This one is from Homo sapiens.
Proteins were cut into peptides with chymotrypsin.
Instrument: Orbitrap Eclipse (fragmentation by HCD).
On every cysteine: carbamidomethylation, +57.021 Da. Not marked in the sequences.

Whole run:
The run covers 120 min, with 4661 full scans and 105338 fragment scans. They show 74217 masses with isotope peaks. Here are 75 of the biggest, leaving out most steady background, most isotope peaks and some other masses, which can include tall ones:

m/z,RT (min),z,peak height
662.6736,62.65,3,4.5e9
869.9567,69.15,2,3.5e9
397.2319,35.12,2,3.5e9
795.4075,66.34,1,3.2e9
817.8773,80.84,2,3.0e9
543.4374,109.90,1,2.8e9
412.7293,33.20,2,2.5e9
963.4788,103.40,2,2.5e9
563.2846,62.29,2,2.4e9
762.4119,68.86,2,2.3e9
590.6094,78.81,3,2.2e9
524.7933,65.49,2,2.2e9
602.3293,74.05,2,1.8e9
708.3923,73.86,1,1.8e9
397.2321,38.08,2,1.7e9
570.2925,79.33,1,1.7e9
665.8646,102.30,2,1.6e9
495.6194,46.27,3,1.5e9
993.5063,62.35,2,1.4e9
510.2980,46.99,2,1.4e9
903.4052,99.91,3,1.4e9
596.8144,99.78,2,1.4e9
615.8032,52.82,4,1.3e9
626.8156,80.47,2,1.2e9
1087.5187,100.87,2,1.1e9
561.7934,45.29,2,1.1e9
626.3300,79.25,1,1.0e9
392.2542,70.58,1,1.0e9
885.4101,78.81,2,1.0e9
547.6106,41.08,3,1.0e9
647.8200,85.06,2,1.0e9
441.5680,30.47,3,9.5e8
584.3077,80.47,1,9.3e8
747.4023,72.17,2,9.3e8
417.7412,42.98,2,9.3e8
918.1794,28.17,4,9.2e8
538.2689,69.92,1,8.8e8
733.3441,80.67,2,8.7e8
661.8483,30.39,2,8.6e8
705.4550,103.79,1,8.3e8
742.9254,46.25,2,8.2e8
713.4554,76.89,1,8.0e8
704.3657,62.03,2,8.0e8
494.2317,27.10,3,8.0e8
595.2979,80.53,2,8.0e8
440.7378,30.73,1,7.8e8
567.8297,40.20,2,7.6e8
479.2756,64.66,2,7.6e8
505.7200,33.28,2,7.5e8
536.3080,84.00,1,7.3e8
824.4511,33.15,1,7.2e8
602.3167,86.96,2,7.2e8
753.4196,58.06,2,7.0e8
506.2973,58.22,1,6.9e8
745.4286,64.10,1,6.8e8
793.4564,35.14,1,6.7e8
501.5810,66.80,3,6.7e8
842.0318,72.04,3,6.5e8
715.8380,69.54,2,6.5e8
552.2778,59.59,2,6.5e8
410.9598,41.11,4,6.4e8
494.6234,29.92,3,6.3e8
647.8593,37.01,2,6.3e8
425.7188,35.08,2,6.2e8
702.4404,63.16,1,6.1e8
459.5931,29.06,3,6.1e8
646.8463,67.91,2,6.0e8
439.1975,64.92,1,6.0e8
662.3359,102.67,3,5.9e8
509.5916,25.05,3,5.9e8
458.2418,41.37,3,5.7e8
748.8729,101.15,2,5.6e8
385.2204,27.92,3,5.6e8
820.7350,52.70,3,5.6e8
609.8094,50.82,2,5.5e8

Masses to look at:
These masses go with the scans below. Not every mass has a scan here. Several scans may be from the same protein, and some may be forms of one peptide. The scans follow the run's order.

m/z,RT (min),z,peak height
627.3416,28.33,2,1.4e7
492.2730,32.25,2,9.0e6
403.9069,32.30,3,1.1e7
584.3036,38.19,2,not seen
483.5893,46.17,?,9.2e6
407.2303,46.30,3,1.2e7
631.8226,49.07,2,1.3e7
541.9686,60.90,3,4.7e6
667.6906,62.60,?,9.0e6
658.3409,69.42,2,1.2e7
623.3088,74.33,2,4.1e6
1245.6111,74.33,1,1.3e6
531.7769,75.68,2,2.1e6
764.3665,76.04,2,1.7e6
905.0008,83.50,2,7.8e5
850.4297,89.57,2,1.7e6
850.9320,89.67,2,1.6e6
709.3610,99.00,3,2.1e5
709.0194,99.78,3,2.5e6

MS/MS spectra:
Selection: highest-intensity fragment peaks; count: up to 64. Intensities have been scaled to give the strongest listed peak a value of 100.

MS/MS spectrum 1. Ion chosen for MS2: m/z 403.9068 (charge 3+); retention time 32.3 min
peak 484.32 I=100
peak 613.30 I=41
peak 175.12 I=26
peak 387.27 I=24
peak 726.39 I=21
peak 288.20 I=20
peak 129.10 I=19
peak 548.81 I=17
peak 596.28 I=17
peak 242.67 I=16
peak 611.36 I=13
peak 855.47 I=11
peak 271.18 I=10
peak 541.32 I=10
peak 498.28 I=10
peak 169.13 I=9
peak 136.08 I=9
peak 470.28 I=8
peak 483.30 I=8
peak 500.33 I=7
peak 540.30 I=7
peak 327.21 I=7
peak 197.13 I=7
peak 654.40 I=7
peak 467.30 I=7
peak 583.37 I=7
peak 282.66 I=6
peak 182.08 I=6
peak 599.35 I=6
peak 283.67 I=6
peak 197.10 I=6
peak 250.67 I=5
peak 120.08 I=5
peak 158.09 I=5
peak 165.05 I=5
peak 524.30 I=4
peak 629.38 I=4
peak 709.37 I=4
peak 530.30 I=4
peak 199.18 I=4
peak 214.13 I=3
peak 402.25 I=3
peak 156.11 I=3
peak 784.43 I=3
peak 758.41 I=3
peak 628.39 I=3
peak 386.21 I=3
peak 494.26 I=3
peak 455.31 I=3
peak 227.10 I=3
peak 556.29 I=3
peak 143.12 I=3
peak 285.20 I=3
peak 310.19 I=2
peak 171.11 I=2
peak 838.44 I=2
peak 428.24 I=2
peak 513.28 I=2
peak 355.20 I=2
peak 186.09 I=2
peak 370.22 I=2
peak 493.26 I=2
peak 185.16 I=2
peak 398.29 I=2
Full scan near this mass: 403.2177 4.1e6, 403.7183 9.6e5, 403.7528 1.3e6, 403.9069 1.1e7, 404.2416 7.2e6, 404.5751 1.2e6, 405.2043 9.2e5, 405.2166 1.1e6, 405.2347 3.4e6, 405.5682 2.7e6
Candidate: LGRVGQDPVLR, probability 99%
Peak annotations:
m/z 143.12: a2
m/z 158.09: y1-NH3
m/z 169.13: PV-CO internal
m/z 171.11: b2
m/z 175.12: y1
m/z 186.09: GQ internal
m/z 197.13: PV internal
m/z 214.13: GR internal
m/z 242.67: y4++
m/z 271.18: y2-NH3
m/z 288.20: y2
m/z 310.19: b3-NH3
m/z 327.21: b3
m/z 370.22: GRVG internal
m/z 387.27: y3
m/z 455.31: a5
m/z 467.30: y4-NH3
m/z 483.30: b5
m/z 484.32: y4
m/z 540.30: y10-NH3++
m/z 548.81: y10++
m/z 583.37: a6
m/z 599.35: y5
m/z 611.36: b6
m/z 709.37: b7-NH3
m/z 726.39: b7
m/z 784.43: y7

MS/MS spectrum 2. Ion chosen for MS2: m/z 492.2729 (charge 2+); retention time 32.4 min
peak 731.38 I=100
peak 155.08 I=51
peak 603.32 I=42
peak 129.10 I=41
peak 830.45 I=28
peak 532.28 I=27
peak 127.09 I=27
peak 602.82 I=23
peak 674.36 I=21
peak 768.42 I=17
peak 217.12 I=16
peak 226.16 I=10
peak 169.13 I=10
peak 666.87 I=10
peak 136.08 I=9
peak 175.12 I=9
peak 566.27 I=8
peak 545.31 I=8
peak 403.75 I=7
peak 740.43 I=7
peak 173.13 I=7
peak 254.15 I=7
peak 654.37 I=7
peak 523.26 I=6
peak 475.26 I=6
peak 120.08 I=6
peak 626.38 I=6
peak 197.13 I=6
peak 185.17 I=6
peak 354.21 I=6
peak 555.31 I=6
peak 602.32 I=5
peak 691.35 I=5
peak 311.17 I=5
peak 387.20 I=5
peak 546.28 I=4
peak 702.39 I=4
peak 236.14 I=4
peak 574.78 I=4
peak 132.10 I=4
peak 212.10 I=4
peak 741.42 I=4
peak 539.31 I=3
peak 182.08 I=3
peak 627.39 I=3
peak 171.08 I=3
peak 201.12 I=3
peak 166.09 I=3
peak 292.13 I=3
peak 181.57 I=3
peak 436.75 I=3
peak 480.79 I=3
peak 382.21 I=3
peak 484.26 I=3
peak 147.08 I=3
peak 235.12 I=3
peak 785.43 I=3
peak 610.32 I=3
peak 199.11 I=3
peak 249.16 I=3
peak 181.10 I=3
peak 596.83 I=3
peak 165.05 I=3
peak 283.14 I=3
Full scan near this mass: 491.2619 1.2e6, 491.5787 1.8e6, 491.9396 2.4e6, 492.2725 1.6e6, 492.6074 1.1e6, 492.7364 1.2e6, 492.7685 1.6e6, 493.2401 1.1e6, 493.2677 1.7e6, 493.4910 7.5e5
Candidate: no peptide assigned

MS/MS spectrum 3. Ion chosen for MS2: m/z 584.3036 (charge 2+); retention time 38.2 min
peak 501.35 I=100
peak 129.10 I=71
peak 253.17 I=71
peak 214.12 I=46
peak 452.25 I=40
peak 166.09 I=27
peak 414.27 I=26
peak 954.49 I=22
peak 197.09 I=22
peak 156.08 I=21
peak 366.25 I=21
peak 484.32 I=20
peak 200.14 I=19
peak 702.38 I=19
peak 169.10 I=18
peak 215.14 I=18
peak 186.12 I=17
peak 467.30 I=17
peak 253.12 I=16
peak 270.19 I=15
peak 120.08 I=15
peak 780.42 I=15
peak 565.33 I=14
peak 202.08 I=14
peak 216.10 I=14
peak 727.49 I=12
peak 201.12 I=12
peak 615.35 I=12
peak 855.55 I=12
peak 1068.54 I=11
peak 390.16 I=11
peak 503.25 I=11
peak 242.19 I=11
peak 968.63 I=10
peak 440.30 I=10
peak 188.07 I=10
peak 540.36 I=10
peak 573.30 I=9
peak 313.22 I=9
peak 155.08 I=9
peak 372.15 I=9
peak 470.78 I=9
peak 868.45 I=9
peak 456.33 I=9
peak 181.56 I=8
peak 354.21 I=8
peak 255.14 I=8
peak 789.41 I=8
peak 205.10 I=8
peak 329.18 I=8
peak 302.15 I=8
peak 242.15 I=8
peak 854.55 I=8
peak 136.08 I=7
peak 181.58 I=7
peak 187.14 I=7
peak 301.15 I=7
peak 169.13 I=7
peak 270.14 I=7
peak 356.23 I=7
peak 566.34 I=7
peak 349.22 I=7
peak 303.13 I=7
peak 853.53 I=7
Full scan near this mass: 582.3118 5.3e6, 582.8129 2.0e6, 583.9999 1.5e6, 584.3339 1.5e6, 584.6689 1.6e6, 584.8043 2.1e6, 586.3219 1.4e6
Candidate: VNSSSQIKASF, probability 99%
Peak annotations:
m/z 120.08: imm. F
m/z 166.09: y1
m/z 186.12: a2
m/z 197.09: b2-NH3
m/z 214.12: b2
m/z 253.12: y2
m/z 301.15: b3
m/z 303.13: SSQ internal
m/z 313.22: IKA internal
m/z 329.18: SQI internal
m/z 390.16: SSSQ internal
m/z 452.25: y4
m/z 565.33: y5
m/z 780.42: y7
m/z 954.49: y9
m/z 1068.54: y10

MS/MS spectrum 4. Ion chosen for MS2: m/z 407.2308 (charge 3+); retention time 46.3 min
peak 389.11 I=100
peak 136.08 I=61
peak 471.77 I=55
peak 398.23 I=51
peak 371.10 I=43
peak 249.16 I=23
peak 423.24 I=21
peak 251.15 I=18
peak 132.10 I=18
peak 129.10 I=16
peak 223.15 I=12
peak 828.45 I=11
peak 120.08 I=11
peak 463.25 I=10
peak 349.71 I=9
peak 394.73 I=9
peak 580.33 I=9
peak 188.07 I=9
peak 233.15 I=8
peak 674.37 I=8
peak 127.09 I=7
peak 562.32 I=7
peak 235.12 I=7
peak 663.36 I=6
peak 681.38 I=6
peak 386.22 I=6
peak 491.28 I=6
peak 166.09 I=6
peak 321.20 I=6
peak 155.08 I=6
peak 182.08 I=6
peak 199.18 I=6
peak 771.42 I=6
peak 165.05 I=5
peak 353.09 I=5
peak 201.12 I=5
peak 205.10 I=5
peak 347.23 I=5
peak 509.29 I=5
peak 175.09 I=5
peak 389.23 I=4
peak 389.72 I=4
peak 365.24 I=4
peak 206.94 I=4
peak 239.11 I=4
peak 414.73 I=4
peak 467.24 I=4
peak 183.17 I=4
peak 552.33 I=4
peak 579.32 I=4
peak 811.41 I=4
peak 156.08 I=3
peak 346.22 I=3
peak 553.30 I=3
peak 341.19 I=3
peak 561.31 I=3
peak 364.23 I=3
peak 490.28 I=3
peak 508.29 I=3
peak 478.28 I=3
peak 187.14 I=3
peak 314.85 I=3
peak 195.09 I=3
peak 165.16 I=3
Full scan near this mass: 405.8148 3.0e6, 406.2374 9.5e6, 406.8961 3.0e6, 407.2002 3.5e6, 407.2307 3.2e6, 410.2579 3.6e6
Candidate: LYPGPGRVGRF with an M+1 precursor, probability 99%
Peak annotations:
m/z 120.08: imm. F
m/z 136.08: imm. Y
m/z 166.09: y1
m/z 249.16: a2
m/z 314.85: y9+++
m/z 386.22: y7-NH3++
m/z 394.73: y7++
m/z 414.73: y8-NH3++
m/z 423.24: y8++
m/z 463.25: y9-NH3++
m/z 471.77: y9++
m/z 478.28: y4
m/z 553.30: y10++
m/z 674.37: y6-NH3
m/z 771.42: y7-NH3
m/z 828.45: y8-NH3

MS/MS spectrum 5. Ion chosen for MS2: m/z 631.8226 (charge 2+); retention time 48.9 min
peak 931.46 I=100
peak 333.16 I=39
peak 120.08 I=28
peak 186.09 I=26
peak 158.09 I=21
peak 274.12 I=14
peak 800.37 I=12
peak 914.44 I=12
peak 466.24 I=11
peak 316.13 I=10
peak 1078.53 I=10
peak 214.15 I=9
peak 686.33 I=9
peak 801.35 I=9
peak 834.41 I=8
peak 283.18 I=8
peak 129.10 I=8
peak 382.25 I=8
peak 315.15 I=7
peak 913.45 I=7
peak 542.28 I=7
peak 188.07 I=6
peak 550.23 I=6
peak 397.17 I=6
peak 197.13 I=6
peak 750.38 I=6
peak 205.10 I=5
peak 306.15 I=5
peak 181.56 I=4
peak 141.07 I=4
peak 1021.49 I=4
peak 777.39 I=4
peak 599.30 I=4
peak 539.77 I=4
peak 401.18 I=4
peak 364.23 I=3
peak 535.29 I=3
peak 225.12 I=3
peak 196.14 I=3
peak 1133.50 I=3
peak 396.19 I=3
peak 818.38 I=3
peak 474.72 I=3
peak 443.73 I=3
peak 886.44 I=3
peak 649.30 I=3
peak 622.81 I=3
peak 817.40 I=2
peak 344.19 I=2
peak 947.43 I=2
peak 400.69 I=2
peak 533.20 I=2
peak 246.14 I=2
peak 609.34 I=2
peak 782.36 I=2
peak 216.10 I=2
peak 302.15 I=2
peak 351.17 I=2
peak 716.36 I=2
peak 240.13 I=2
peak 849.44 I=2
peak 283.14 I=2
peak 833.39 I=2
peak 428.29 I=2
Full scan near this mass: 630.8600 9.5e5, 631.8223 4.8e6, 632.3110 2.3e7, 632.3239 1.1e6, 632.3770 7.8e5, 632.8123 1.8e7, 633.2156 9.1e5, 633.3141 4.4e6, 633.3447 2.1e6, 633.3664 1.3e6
Candidate: QLGDVSQKTTW, probability 90%
Peak annotations:
m/z 205.10: y1
m/z 214.15: a2
m/z 225.12: b2-NH3
m/z 306.15: y2
m/z 396.19: b4-H2O
m/z 397.17: b4-NH3
m/z 535.29: y4
m/z 622.81: p-H2O++
m/z 750.38: y6
m/z 849.44: y7
m/z 947.43: y8-NH3
m/z 1021.49: y9
Further peaks fit a co-eluting peptide: NAFPGKVCGSNL (2+, m/z 632.31): b2 186.09, y2 246.14, b3 333.16, y5 550.23, y6 649.30, y7 777.39, y8 834.41, y9 931.46, y10 1078.53

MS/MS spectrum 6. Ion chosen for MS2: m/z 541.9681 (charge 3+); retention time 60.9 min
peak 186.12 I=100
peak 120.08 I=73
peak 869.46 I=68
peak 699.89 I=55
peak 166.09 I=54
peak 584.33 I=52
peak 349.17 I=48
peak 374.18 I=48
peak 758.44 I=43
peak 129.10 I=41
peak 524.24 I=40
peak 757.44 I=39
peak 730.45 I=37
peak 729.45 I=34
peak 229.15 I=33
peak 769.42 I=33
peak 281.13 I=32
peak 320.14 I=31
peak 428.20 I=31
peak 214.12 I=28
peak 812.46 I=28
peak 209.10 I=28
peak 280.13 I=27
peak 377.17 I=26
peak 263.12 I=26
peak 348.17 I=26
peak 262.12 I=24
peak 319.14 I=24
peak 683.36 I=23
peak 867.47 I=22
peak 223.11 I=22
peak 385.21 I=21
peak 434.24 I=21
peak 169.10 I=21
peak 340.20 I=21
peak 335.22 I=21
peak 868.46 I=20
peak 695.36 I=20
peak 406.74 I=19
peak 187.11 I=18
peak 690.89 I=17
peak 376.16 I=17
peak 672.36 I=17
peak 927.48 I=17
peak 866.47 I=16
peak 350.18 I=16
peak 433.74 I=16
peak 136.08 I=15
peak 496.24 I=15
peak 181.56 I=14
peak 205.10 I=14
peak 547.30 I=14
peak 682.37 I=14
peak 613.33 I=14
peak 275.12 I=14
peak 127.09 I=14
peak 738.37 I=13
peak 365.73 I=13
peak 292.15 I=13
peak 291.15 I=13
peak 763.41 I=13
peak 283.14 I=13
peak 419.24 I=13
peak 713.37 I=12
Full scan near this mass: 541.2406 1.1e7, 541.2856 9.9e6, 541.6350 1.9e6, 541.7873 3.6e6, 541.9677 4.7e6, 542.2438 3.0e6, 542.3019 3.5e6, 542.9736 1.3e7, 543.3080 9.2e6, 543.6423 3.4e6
Candidate: AKKNAALDVEPIHAF, probability 90%
Peak annotations:
m/z 120.08: imm. F
m/z 166.09: y1
m/z 374.18: y3
m/z 406.74: b8++
m/z 584.33: y5
m/z 695.36: y6-H2O
m/z 713.37: y6
m/z 812.46: b8

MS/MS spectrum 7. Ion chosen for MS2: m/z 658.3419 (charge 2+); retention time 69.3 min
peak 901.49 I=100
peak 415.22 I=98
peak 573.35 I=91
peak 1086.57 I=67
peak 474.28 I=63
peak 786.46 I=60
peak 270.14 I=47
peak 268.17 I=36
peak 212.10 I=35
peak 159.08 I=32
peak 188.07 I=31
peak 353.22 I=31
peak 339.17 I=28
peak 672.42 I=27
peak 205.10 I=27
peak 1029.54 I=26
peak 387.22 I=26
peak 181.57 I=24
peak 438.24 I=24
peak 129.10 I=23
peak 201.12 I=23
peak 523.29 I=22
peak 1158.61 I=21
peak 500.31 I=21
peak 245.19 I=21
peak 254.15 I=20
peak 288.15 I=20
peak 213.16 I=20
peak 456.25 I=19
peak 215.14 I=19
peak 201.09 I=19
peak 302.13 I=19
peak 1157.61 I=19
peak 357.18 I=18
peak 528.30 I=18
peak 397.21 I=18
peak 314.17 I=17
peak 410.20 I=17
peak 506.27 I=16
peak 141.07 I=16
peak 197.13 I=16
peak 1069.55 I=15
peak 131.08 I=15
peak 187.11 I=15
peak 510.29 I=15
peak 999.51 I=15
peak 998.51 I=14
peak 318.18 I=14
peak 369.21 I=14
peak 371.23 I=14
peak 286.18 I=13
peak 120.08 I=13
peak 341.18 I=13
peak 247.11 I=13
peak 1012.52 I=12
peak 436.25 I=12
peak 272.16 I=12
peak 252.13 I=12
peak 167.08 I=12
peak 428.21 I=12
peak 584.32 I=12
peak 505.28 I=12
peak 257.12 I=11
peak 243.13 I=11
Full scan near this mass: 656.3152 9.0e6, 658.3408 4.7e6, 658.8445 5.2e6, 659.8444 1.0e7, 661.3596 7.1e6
Candidate: ASAGQDNVVRIW, probability 99%
Peak annotations:
m/z 131.08: a2
m/z 141.07: b2-H2O
m/z 159.08: b2
m/z 205.10: y1
m/z 212.10: b3-H2O
m/z 257.12: AGQ internal
m/z 318.18: y2
m/z 428.21: DNVV internal
m/z 474.28: y3
m/z 506.27: y8-H2O++
m/z 573.35: y4
m/z 672.42: y5
m/z 786.46: y6
m/z 901.49: y7
m/z 998.51: b10
m/z 999.51: b10 isotope
m/z 1012.52: y8-NH3
m/z 1029.54: y8
m/z 1069.55: y9-NH3
m/z 1086.57: y9
m/z 1157.61: y10
m/z 1158.61: y10 isotope

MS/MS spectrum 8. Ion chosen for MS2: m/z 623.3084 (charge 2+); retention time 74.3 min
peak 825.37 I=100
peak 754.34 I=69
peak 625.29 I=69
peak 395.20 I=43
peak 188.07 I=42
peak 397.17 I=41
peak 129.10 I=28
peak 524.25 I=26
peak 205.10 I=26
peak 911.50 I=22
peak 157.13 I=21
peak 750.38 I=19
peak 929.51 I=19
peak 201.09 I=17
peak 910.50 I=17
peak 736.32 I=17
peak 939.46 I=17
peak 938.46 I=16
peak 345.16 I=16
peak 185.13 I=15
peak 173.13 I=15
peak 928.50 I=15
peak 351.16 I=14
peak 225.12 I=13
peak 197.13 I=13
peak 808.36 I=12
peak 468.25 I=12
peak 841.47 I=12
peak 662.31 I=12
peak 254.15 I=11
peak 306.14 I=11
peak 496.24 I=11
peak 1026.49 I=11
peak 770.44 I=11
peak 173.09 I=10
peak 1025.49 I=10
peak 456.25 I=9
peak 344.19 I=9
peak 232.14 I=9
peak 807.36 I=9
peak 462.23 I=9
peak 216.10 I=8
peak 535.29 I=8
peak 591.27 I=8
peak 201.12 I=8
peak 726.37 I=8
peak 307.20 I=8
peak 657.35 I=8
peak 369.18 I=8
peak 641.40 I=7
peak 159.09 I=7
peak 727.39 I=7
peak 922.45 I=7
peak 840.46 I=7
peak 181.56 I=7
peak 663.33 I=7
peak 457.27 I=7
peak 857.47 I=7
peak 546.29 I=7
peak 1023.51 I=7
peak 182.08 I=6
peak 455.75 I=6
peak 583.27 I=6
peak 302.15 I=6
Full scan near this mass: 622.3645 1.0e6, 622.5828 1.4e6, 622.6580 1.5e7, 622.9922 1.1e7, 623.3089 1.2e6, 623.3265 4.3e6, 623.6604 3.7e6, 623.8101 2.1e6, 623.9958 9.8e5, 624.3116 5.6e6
Against scan 5, the neutral mass is about 17.03 Da lighter. Shared peaks include scan 5's y1, y2, y4 and y6.
Candidate: [-17.0265]-QLGDVSQKTTW, probability 99%
Peak annotations:
m/z 159.09: imm. W
m/z 197.13: a2
m/z 205.10: y1
m/z 225.12: b2
m/z 254.15: a3
m/z 306.14: y2
m/z 369.18: a4
m/z 397.17: b4
m/z 462.23: b9-NH3++
m/z 468.25: a5
m/z 496.24: b5
m/z 535.29: y4
m/z 583.27: b6
m/z 750.38: y6
m/z 922.45: b9-H2O
m/z 1023.51: b10-H2O
Further peaks fit a co-eluting peptide: ALKQSLEASLAETEGRY (3+, m/z 622.66): y1 182.08, b2 185.13, y3 395.20, y4 524.25, y5 625.29, b6 641.40, y6 754.34, b7 770.44, y7 825.37, b8 841.47, b9 928.50, y8 938.46, y9 1025.49

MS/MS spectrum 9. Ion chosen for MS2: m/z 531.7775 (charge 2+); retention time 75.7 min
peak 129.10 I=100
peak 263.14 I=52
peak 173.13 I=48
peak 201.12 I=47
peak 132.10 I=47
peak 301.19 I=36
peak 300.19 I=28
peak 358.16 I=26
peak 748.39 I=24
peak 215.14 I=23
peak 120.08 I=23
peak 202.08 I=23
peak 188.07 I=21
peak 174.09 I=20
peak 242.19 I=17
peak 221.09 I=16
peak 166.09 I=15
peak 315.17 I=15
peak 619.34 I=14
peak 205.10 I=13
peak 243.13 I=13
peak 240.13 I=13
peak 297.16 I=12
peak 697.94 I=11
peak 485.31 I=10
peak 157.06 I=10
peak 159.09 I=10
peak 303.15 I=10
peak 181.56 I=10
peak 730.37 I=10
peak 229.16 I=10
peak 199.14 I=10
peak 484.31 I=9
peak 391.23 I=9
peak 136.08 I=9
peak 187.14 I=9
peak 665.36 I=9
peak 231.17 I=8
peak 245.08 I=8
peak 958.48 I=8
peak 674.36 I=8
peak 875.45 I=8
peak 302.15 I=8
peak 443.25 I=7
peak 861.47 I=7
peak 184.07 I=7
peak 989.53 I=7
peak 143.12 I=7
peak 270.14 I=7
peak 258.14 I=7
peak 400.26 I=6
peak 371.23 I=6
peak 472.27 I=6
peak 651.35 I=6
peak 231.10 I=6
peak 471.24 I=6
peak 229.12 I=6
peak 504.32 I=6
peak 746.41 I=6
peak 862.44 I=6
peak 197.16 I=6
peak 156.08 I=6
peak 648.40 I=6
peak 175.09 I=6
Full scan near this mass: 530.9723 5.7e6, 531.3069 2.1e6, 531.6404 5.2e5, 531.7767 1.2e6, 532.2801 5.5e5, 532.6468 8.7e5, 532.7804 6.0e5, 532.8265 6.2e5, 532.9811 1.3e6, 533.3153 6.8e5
Candidate: NSLEDLKPF, probability 99%
Peak annotations:
m/z 120.08: imm. F
m/z 166.09: y1
m/z 174.09: a2
m/z 184.07: b2-H2O
m/z 202.08: b2
m/z 263.14: y2
m/z 297.16: b3-H2O
m/z 315.17: b3
m/z 358.16: LED internal
m/z 391.23: y3
m/z 471.24: LEDL internal
m/z 504.32: y4
m/z 619.34: y5
m/z 730.37: y6-H2O
m/z 748.39: y6
m/z 861.47: y7

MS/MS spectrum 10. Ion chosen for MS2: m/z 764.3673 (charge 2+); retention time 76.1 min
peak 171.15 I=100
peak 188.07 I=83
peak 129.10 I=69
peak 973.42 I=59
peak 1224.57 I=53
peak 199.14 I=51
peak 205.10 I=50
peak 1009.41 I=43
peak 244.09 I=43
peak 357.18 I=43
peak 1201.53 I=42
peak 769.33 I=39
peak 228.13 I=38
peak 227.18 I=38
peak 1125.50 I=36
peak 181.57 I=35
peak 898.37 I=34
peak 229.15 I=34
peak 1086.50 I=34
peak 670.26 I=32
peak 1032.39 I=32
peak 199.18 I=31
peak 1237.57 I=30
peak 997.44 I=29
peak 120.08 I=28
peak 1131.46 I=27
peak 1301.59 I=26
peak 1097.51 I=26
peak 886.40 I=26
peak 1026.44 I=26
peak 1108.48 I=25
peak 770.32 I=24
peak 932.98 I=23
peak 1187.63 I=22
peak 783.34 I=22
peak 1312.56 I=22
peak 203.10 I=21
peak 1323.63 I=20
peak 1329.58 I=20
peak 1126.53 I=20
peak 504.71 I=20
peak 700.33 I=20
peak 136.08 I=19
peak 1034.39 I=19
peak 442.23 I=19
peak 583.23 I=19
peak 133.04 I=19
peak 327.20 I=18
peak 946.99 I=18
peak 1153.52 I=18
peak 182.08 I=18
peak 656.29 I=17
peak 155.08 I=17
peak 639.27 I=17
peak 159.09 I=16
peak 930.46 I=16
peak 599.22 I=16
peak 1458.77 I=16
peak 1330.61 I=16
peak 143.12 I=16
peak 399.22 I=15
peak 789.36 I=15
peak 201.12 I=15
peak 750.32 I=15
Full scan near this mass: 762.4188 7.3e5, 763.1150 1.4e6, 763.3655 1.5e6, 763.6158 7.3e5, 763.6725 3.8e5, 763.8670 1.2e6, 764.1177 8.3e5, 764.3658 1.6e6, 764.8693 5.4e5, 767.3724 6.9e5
Candidate: VVQDLSGEHMGAVW, probability 99%
Peak annotations:
m/z 159.09: imm. W
m/z 171.15: a2
m/z 199.14: b2
m/z 205.10: y1
m/z 228.13: GAV internal
m/z 327.20: b3
m/z 357.18: QDL internal
m/z 442.23: b4
m/z 656.29: y12-H2O++
m/z 700.33: y6
m/z 886.40: y8
m/z 973.42: y9
m/z 1086.50: y10
m/z 1153.52: b11
m/z 1201.53: y11
m/z 1224.57: b12
m/z 1312.56: y12-NH3
m/z 1323.63: b13
m/z 1329.58: y12

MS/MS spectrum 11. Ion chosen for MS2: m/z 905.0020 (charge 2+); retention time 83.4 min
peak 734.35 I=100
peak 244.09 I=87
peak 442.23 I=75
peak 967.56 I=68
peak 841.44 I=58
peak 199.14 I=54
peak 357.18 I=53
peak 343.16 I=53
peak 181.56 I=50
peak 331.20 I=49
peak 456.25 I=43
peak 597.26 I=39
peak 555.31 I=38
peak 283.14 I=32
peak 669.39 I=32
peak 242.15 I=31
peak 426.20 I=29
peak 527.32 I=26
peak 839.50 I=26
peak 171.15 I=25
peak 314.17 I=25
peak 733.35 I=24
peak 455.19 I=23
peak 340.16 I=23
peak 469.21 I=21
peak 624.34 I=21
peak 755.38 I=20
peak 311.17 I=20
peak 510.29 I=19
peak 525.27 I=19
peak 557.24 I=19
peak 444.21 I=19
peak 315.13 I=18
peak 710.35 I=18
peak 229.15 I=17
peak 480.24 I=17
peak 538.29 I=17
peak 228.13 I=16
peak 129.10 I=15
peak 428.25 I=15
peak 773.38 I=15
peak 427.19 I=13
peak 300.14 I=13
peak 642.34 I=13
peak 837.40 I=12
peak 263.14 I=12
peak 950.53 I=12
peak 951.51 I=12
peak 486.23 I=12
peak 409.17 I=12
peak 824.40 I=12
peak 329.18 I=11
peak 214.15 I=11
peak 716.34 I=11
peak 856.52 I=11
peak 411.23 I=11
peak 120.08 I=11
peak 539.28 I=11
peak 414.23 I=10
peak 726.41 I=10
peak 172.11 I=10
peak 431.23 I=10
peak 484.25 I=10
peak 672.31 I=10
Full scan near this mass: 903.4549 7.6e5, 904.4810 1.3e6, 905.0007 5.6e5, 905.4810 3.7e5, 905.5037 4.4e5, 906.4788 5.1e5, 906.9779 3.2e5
Candidate: KAEIQVGLQPGQGEQLL with an M+1 precursor, probability 90%
Peak annotations:
m/z 311.17: b3-H2O
m/z 329.18: b3
m/z 669.39: b6
m/z 726.41: b7
m/z 839.50: b8
m/z 841.44: y8
m/z 950.53: b9-NH3
m/z 967.56: b9

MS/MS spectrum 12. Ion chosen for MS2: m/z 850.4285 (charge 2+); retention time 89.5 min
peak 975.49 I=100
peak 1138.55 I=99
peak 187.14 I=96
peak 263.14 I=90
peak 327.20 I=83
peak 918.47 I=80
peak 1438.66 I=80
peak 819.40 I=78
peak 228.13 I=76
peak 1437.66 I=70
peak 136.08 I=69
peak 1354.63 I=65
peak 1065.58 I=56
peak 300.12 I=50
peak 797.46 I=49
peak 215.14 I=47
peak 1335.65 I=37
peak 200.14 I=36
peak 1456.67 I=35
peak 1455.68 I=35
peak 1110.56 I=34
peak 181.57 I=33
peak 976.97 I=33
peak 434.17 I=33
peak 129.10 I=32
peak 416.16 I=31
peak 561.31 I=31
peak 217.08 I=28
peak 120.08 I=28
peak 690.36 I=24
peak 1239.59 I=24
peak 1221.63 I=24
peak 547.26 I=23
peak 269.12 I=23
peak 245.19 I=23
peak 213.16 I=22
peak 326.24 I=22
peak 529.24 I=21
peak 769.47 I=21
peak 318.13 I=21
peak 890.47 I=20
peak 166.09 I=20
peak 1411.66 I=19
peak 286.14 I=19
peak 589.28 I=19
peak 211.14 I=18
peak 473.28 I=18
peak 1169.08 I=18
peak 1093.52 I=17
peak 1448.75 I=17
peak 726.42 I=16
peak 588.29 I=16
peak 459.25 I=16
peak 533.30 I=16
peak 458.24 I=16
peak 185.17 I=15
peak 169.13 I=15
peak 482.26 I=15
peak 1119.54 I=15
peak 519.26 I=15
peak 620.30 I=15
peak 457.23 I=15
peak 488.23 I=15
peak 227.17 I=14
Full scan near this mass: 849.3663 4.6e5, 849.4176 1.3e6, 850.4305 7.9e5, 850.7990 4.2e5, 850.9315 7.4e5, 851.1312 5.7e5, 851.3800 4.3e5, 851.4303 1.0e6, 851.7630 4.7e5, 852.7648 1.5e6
Candidate: RQYLEEVGYTDTIL, probability 99%
Peak annotations:
m/z 136.08: imm. Y
m/z 227.17: y2-H2O
m/z 245.19: y2
m/z 286.14: EVG internal
m/z 300.12: TDT-H2O internal
m/z 318.13: TDT internal
m/z 620.30: b10++
m/z 690.36: b5
m/z 819.40: b6
m/z 890.47: a7
m/z 918.47: b7
m/z 975.49: b8
m/z 1110.56: a9
m/z 1138.55: b9
m/z 1239.59: b10
m/z 1354.63: b11
m/z 1437.66: b12-H2O
m/z 1438.66: b12-H2O isotope
m/z 1455.68: b12
m/z 1456.67: b12 isotope

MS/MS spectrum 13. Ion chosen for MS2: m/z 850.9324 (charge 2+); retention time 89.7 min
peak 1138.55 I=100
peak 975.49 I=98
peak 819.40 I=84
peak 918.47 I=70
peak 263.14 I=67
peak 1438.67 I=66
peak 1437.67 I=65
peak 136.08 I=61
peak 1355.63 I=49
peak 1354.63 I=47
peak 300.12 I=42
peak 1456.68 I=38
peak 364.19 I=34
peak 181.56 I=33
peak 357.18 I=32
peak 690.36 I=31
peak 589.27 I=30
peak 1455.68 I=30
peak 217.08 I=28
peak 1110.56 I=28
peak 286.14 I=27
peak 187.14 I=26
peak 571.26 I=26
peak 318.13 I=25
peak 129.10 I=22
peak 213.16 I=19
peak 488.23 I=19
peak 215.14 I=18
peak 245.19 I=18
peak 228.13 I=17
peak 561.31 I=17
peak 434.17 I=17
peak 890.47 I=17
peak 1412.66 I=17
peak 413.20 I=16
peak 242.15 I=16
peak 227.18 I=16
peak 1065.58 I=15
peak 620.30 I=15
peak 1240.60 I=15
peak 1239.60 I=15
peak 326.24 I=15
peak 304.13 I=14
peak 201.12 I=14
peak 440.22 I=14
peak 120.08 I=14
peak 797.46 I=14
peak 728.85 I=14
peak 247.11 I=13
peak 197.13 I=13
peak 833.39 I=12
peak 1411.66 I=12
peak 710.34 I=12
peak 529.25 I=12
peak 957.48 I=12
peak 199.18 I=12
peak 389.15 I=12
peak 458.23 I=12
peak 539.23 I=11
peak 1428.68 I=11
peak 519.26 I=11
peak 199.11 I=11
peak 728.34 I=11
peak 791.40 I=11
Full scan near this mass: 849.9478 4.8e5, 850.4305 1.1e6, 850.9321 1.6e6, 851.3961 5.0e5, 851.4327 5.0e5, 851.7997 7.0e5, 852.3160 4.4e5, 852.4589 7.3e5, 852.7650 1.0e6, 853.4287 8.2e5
Candidate: RQYLEEVGYTDTIL with an M+1 precursor, probability 99%
Peak annotations:
m/z 136.08: imm. Y
m/z 187.14: TI-CO internal
m/z 197.13: TI-H2O internal
m/z 215.14: TI internal
m/z 217.08: TD internal
m/z 227.18: y2-H2O
m/z 245.19: y2
m/z 286.14: EVG internal
m/z 300.12: TDT-H2O internal
m/z 318.13: TDT internal
m/z 561.31: b4
m/z 620.30: b10++
m/z 690.36: b5
m/z 728.34: b12++
m/z 791.40: a6
m/z 819.40: b6
m/z 890.47: a7
m/z 918.47: b7
m/z 957.48: b8-H2O
m/z 975.49: b8
m/z 1110.56: a9
m/z 1138.55: b9
m/z 1239.60: b10
m/z 1240.60: b10 isotope
m/z 1354.63: b11
m/z 1355.63: b11 isotope
m/z 1437.67: b12-H2O
m/z 1438.67: b12-H2O isotope
m/z 1455.68: b12
m/z 1456.68: b12 isotope

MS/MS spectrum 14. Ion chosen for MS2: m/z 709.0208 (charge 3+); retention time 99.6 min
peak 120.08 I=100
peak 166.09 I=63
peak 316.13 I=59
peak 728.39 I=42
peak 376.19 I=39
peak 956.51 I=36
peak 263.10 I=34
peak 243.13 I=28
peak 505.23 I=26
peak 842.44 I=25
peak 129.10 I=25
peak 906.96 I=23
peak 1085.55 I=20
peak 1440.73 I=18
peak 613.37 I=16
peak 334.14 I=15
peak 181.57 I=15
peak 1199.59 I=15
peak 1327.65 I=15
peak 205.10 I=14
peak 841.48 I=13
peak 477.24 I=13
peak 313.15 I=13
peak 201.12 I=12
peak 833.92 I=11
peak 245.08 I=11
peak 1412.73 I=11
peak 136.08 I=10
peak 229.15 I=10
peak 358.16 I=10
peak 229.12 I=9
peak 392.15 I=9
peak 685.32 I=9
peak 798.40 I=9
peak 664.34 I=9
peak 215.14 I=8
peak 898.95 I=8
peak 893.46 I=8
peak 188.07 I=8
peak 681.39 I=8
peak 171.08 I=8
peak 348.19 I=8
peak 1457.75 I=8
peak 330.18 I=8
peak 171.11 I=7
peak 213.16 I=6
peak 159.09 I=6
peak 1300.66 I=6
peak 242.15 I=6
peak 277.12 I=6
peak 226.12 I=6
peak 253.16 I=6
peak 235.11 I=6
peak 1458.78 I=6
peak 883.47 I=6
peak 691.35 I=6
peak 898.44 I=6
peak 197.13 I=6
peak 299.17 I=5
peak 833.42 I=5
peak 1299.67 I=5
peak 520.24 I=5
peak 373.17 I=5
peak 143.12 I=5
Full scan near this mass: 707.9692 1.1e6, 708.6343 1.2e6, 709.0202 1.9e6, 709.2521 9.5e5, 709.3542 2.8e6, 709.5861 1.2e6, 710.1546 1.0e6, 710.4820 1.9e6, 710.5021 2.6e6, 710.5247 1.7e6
Candidate: IRTIEDLDENQLKDEFF, probability 99%
Peak annotations:
m/z 120.08: imm. F
m/z 166.09: y1
m/z 197.13: TI-H2O internal
m/z 201.12: DL-CO internal
m/z 215.14: TI internal
m/z 229.12: DL internal
m/z 242.15: QL internal
m/z 243.13: IE internal
m/z 245.08: ED internal
m/z 253.16: b2-NH3
m/z 277.12: EF internal
m/z 313.15: y2
m/z 358.16: IED internal
m/z 373.17: KDE internal
m/z 392.15: DEF internal
m/z 520.24: KDEF internal
m/z 613.37: b5
m/z 664.34: b11++
m/z 685.32: y5
m/z 728.39: b6
m/z 798.40: y6
m/z 833.42: b14-H2O++
m/z 833.92: b14-NH3++
m/z 841.48: b7
m/z 842.44: b14++
m/z 898.44: b15-NH3++
m/z 898.95: b15-NH3++ isotope
m/z 906.96: b15++
m/z 956.51: b8
m/z 1085.55: b9
m/z 1199.59: b10
m/z 1327.65: b11
m/z 1412.73: a12
m/z 1440.73: b12

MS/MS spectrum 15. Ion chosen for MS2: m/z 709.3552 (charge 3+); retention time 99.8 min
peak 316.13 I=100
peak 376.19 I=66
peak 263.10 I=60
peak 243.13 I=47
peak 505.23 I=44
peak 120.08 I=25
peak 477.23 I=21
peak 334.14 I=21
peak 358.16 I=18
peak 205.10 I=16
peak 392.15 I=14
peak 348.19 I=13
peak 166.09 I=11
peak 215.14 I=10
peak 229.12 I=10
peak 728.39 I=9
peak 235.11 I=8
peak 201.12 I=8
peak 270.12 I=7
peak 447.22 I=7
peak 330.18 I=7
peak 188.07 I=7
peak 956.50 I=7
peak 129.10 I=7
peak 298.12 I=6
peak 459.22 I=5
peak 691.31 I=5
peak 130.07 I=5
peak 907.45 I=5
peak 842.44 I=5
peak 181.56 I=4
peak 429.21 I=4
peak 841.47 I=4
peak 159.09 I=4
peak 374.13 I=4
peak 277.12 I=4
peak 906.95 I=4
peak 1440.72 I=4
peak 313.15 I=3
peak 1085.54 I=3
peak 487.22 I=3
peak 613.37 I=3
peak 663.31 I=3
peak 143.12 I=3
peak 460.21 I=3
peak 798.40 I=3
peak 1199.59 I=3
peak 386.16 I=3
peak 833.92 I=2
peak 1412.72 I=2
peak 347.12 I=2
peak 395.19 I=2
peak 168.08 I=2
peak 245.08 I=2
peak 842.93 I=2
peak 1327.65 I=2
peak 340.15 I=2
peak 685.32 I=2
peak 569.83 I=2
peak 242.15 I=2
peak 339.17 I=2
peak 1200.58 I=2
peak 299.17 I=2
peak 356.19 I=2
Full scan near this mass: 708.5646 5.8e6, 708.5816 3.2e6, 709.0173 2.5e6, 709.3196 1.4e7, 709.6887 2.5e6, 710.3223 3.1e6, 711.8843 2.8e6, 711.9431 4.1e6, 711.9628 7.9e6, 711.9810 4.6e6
Candidate: IRTIEDLDENQLKDEFF with an M+1 precursor, probability 90%
Peak annotations:
m/z 120.08: imm. F
m/z 166.09: y1
m/z 313.15: y2
m/z 356.19: b6-NH3++
m/z 613.37: b5
m/z 685.32: y5
m/z 728.39: b6
m/z 798.40: y6
m/z 833.92: b14-NH3++
m/z 841.47: b7
m/z 842.44: b14++
m/z 906.95: b15++
m/z 907.45: b15++ isotope
m/z 956.50: b8
m/z 1085.54: b9
m/z 1199.59: b10
m/z 1327.65: b11
m/z 1440.72: b12

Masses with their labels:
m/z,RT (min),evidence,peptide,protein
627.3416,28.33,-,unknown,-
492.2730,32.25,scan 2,unknown,-
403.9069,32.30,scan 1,LGRVGQDPVLR,SSBP1
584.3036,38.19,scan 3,VNSSSQIKASF,WDR44
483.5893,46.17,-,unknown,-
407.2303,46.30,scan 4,LYPGPGRVGRF with an M+1 precursor,PRRT3
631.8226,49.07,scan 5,QLGDVSQKTTW,SSBP1
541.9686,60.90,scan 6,AKKNAALDVEPIHAF,STRN4
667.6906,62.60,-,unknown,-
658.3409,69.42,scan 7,ASAGQDNVVRIW,WDR44
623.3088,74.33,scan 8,[-17.0265]-QLGDVSQKTTW,SSBP1
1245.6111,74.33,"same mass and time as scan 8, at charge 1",[-17.0265]-QLGDVSQKTTW,SSBP1
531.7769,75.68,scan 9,NSLEDLKPF,ARMT1
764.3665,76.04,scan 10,VVQDLSGEHMGAVW,WDR44
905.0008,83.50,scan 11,KAEIQVGLQPGQGEQLL with an M+1 precursor,ARMT1
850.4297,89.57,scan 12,RQYLEEVGYTDTIL,STRN4
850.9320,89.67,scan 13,RQYLEEVGYTDTIL with an M+1 precursor,STRN4
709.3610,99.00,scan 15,IRTIEDLDENQLKDEFF with an M+1 precursor,ARMT1
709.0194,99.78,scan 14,IRTIEDLDENQLKDEFF,ARMT1

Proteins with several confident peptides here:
- Scans 1, 5 and 8: 2 peptides of Single-stranded DNA-binding protein, mitochondrial (SSBP1, Q04837). These scans cover residues 36-46 and 74-84 of its 148 residues.
- Scans 3, 7 and 10: 3 peptides of WD repeat-containing protein 44 (WDR44, Q5JSH3). These scans cover residues 502-515, 527-538 and 784-794 of its 913 residues.
- Scans 6, 12 and 13: 2 peptides of Striatin-4 (STRN4, Q9NRL3). These scans cover residues 179-192 and 473-487 of its 753 residues.
- Scans 9, 11, 14 and 15: 3 peptides of Damage-control phosphatase ARMT1 (ARMT1, Q9H993). These scans cover residues 166-182, 212-220 and 404-420 of its 441 residues.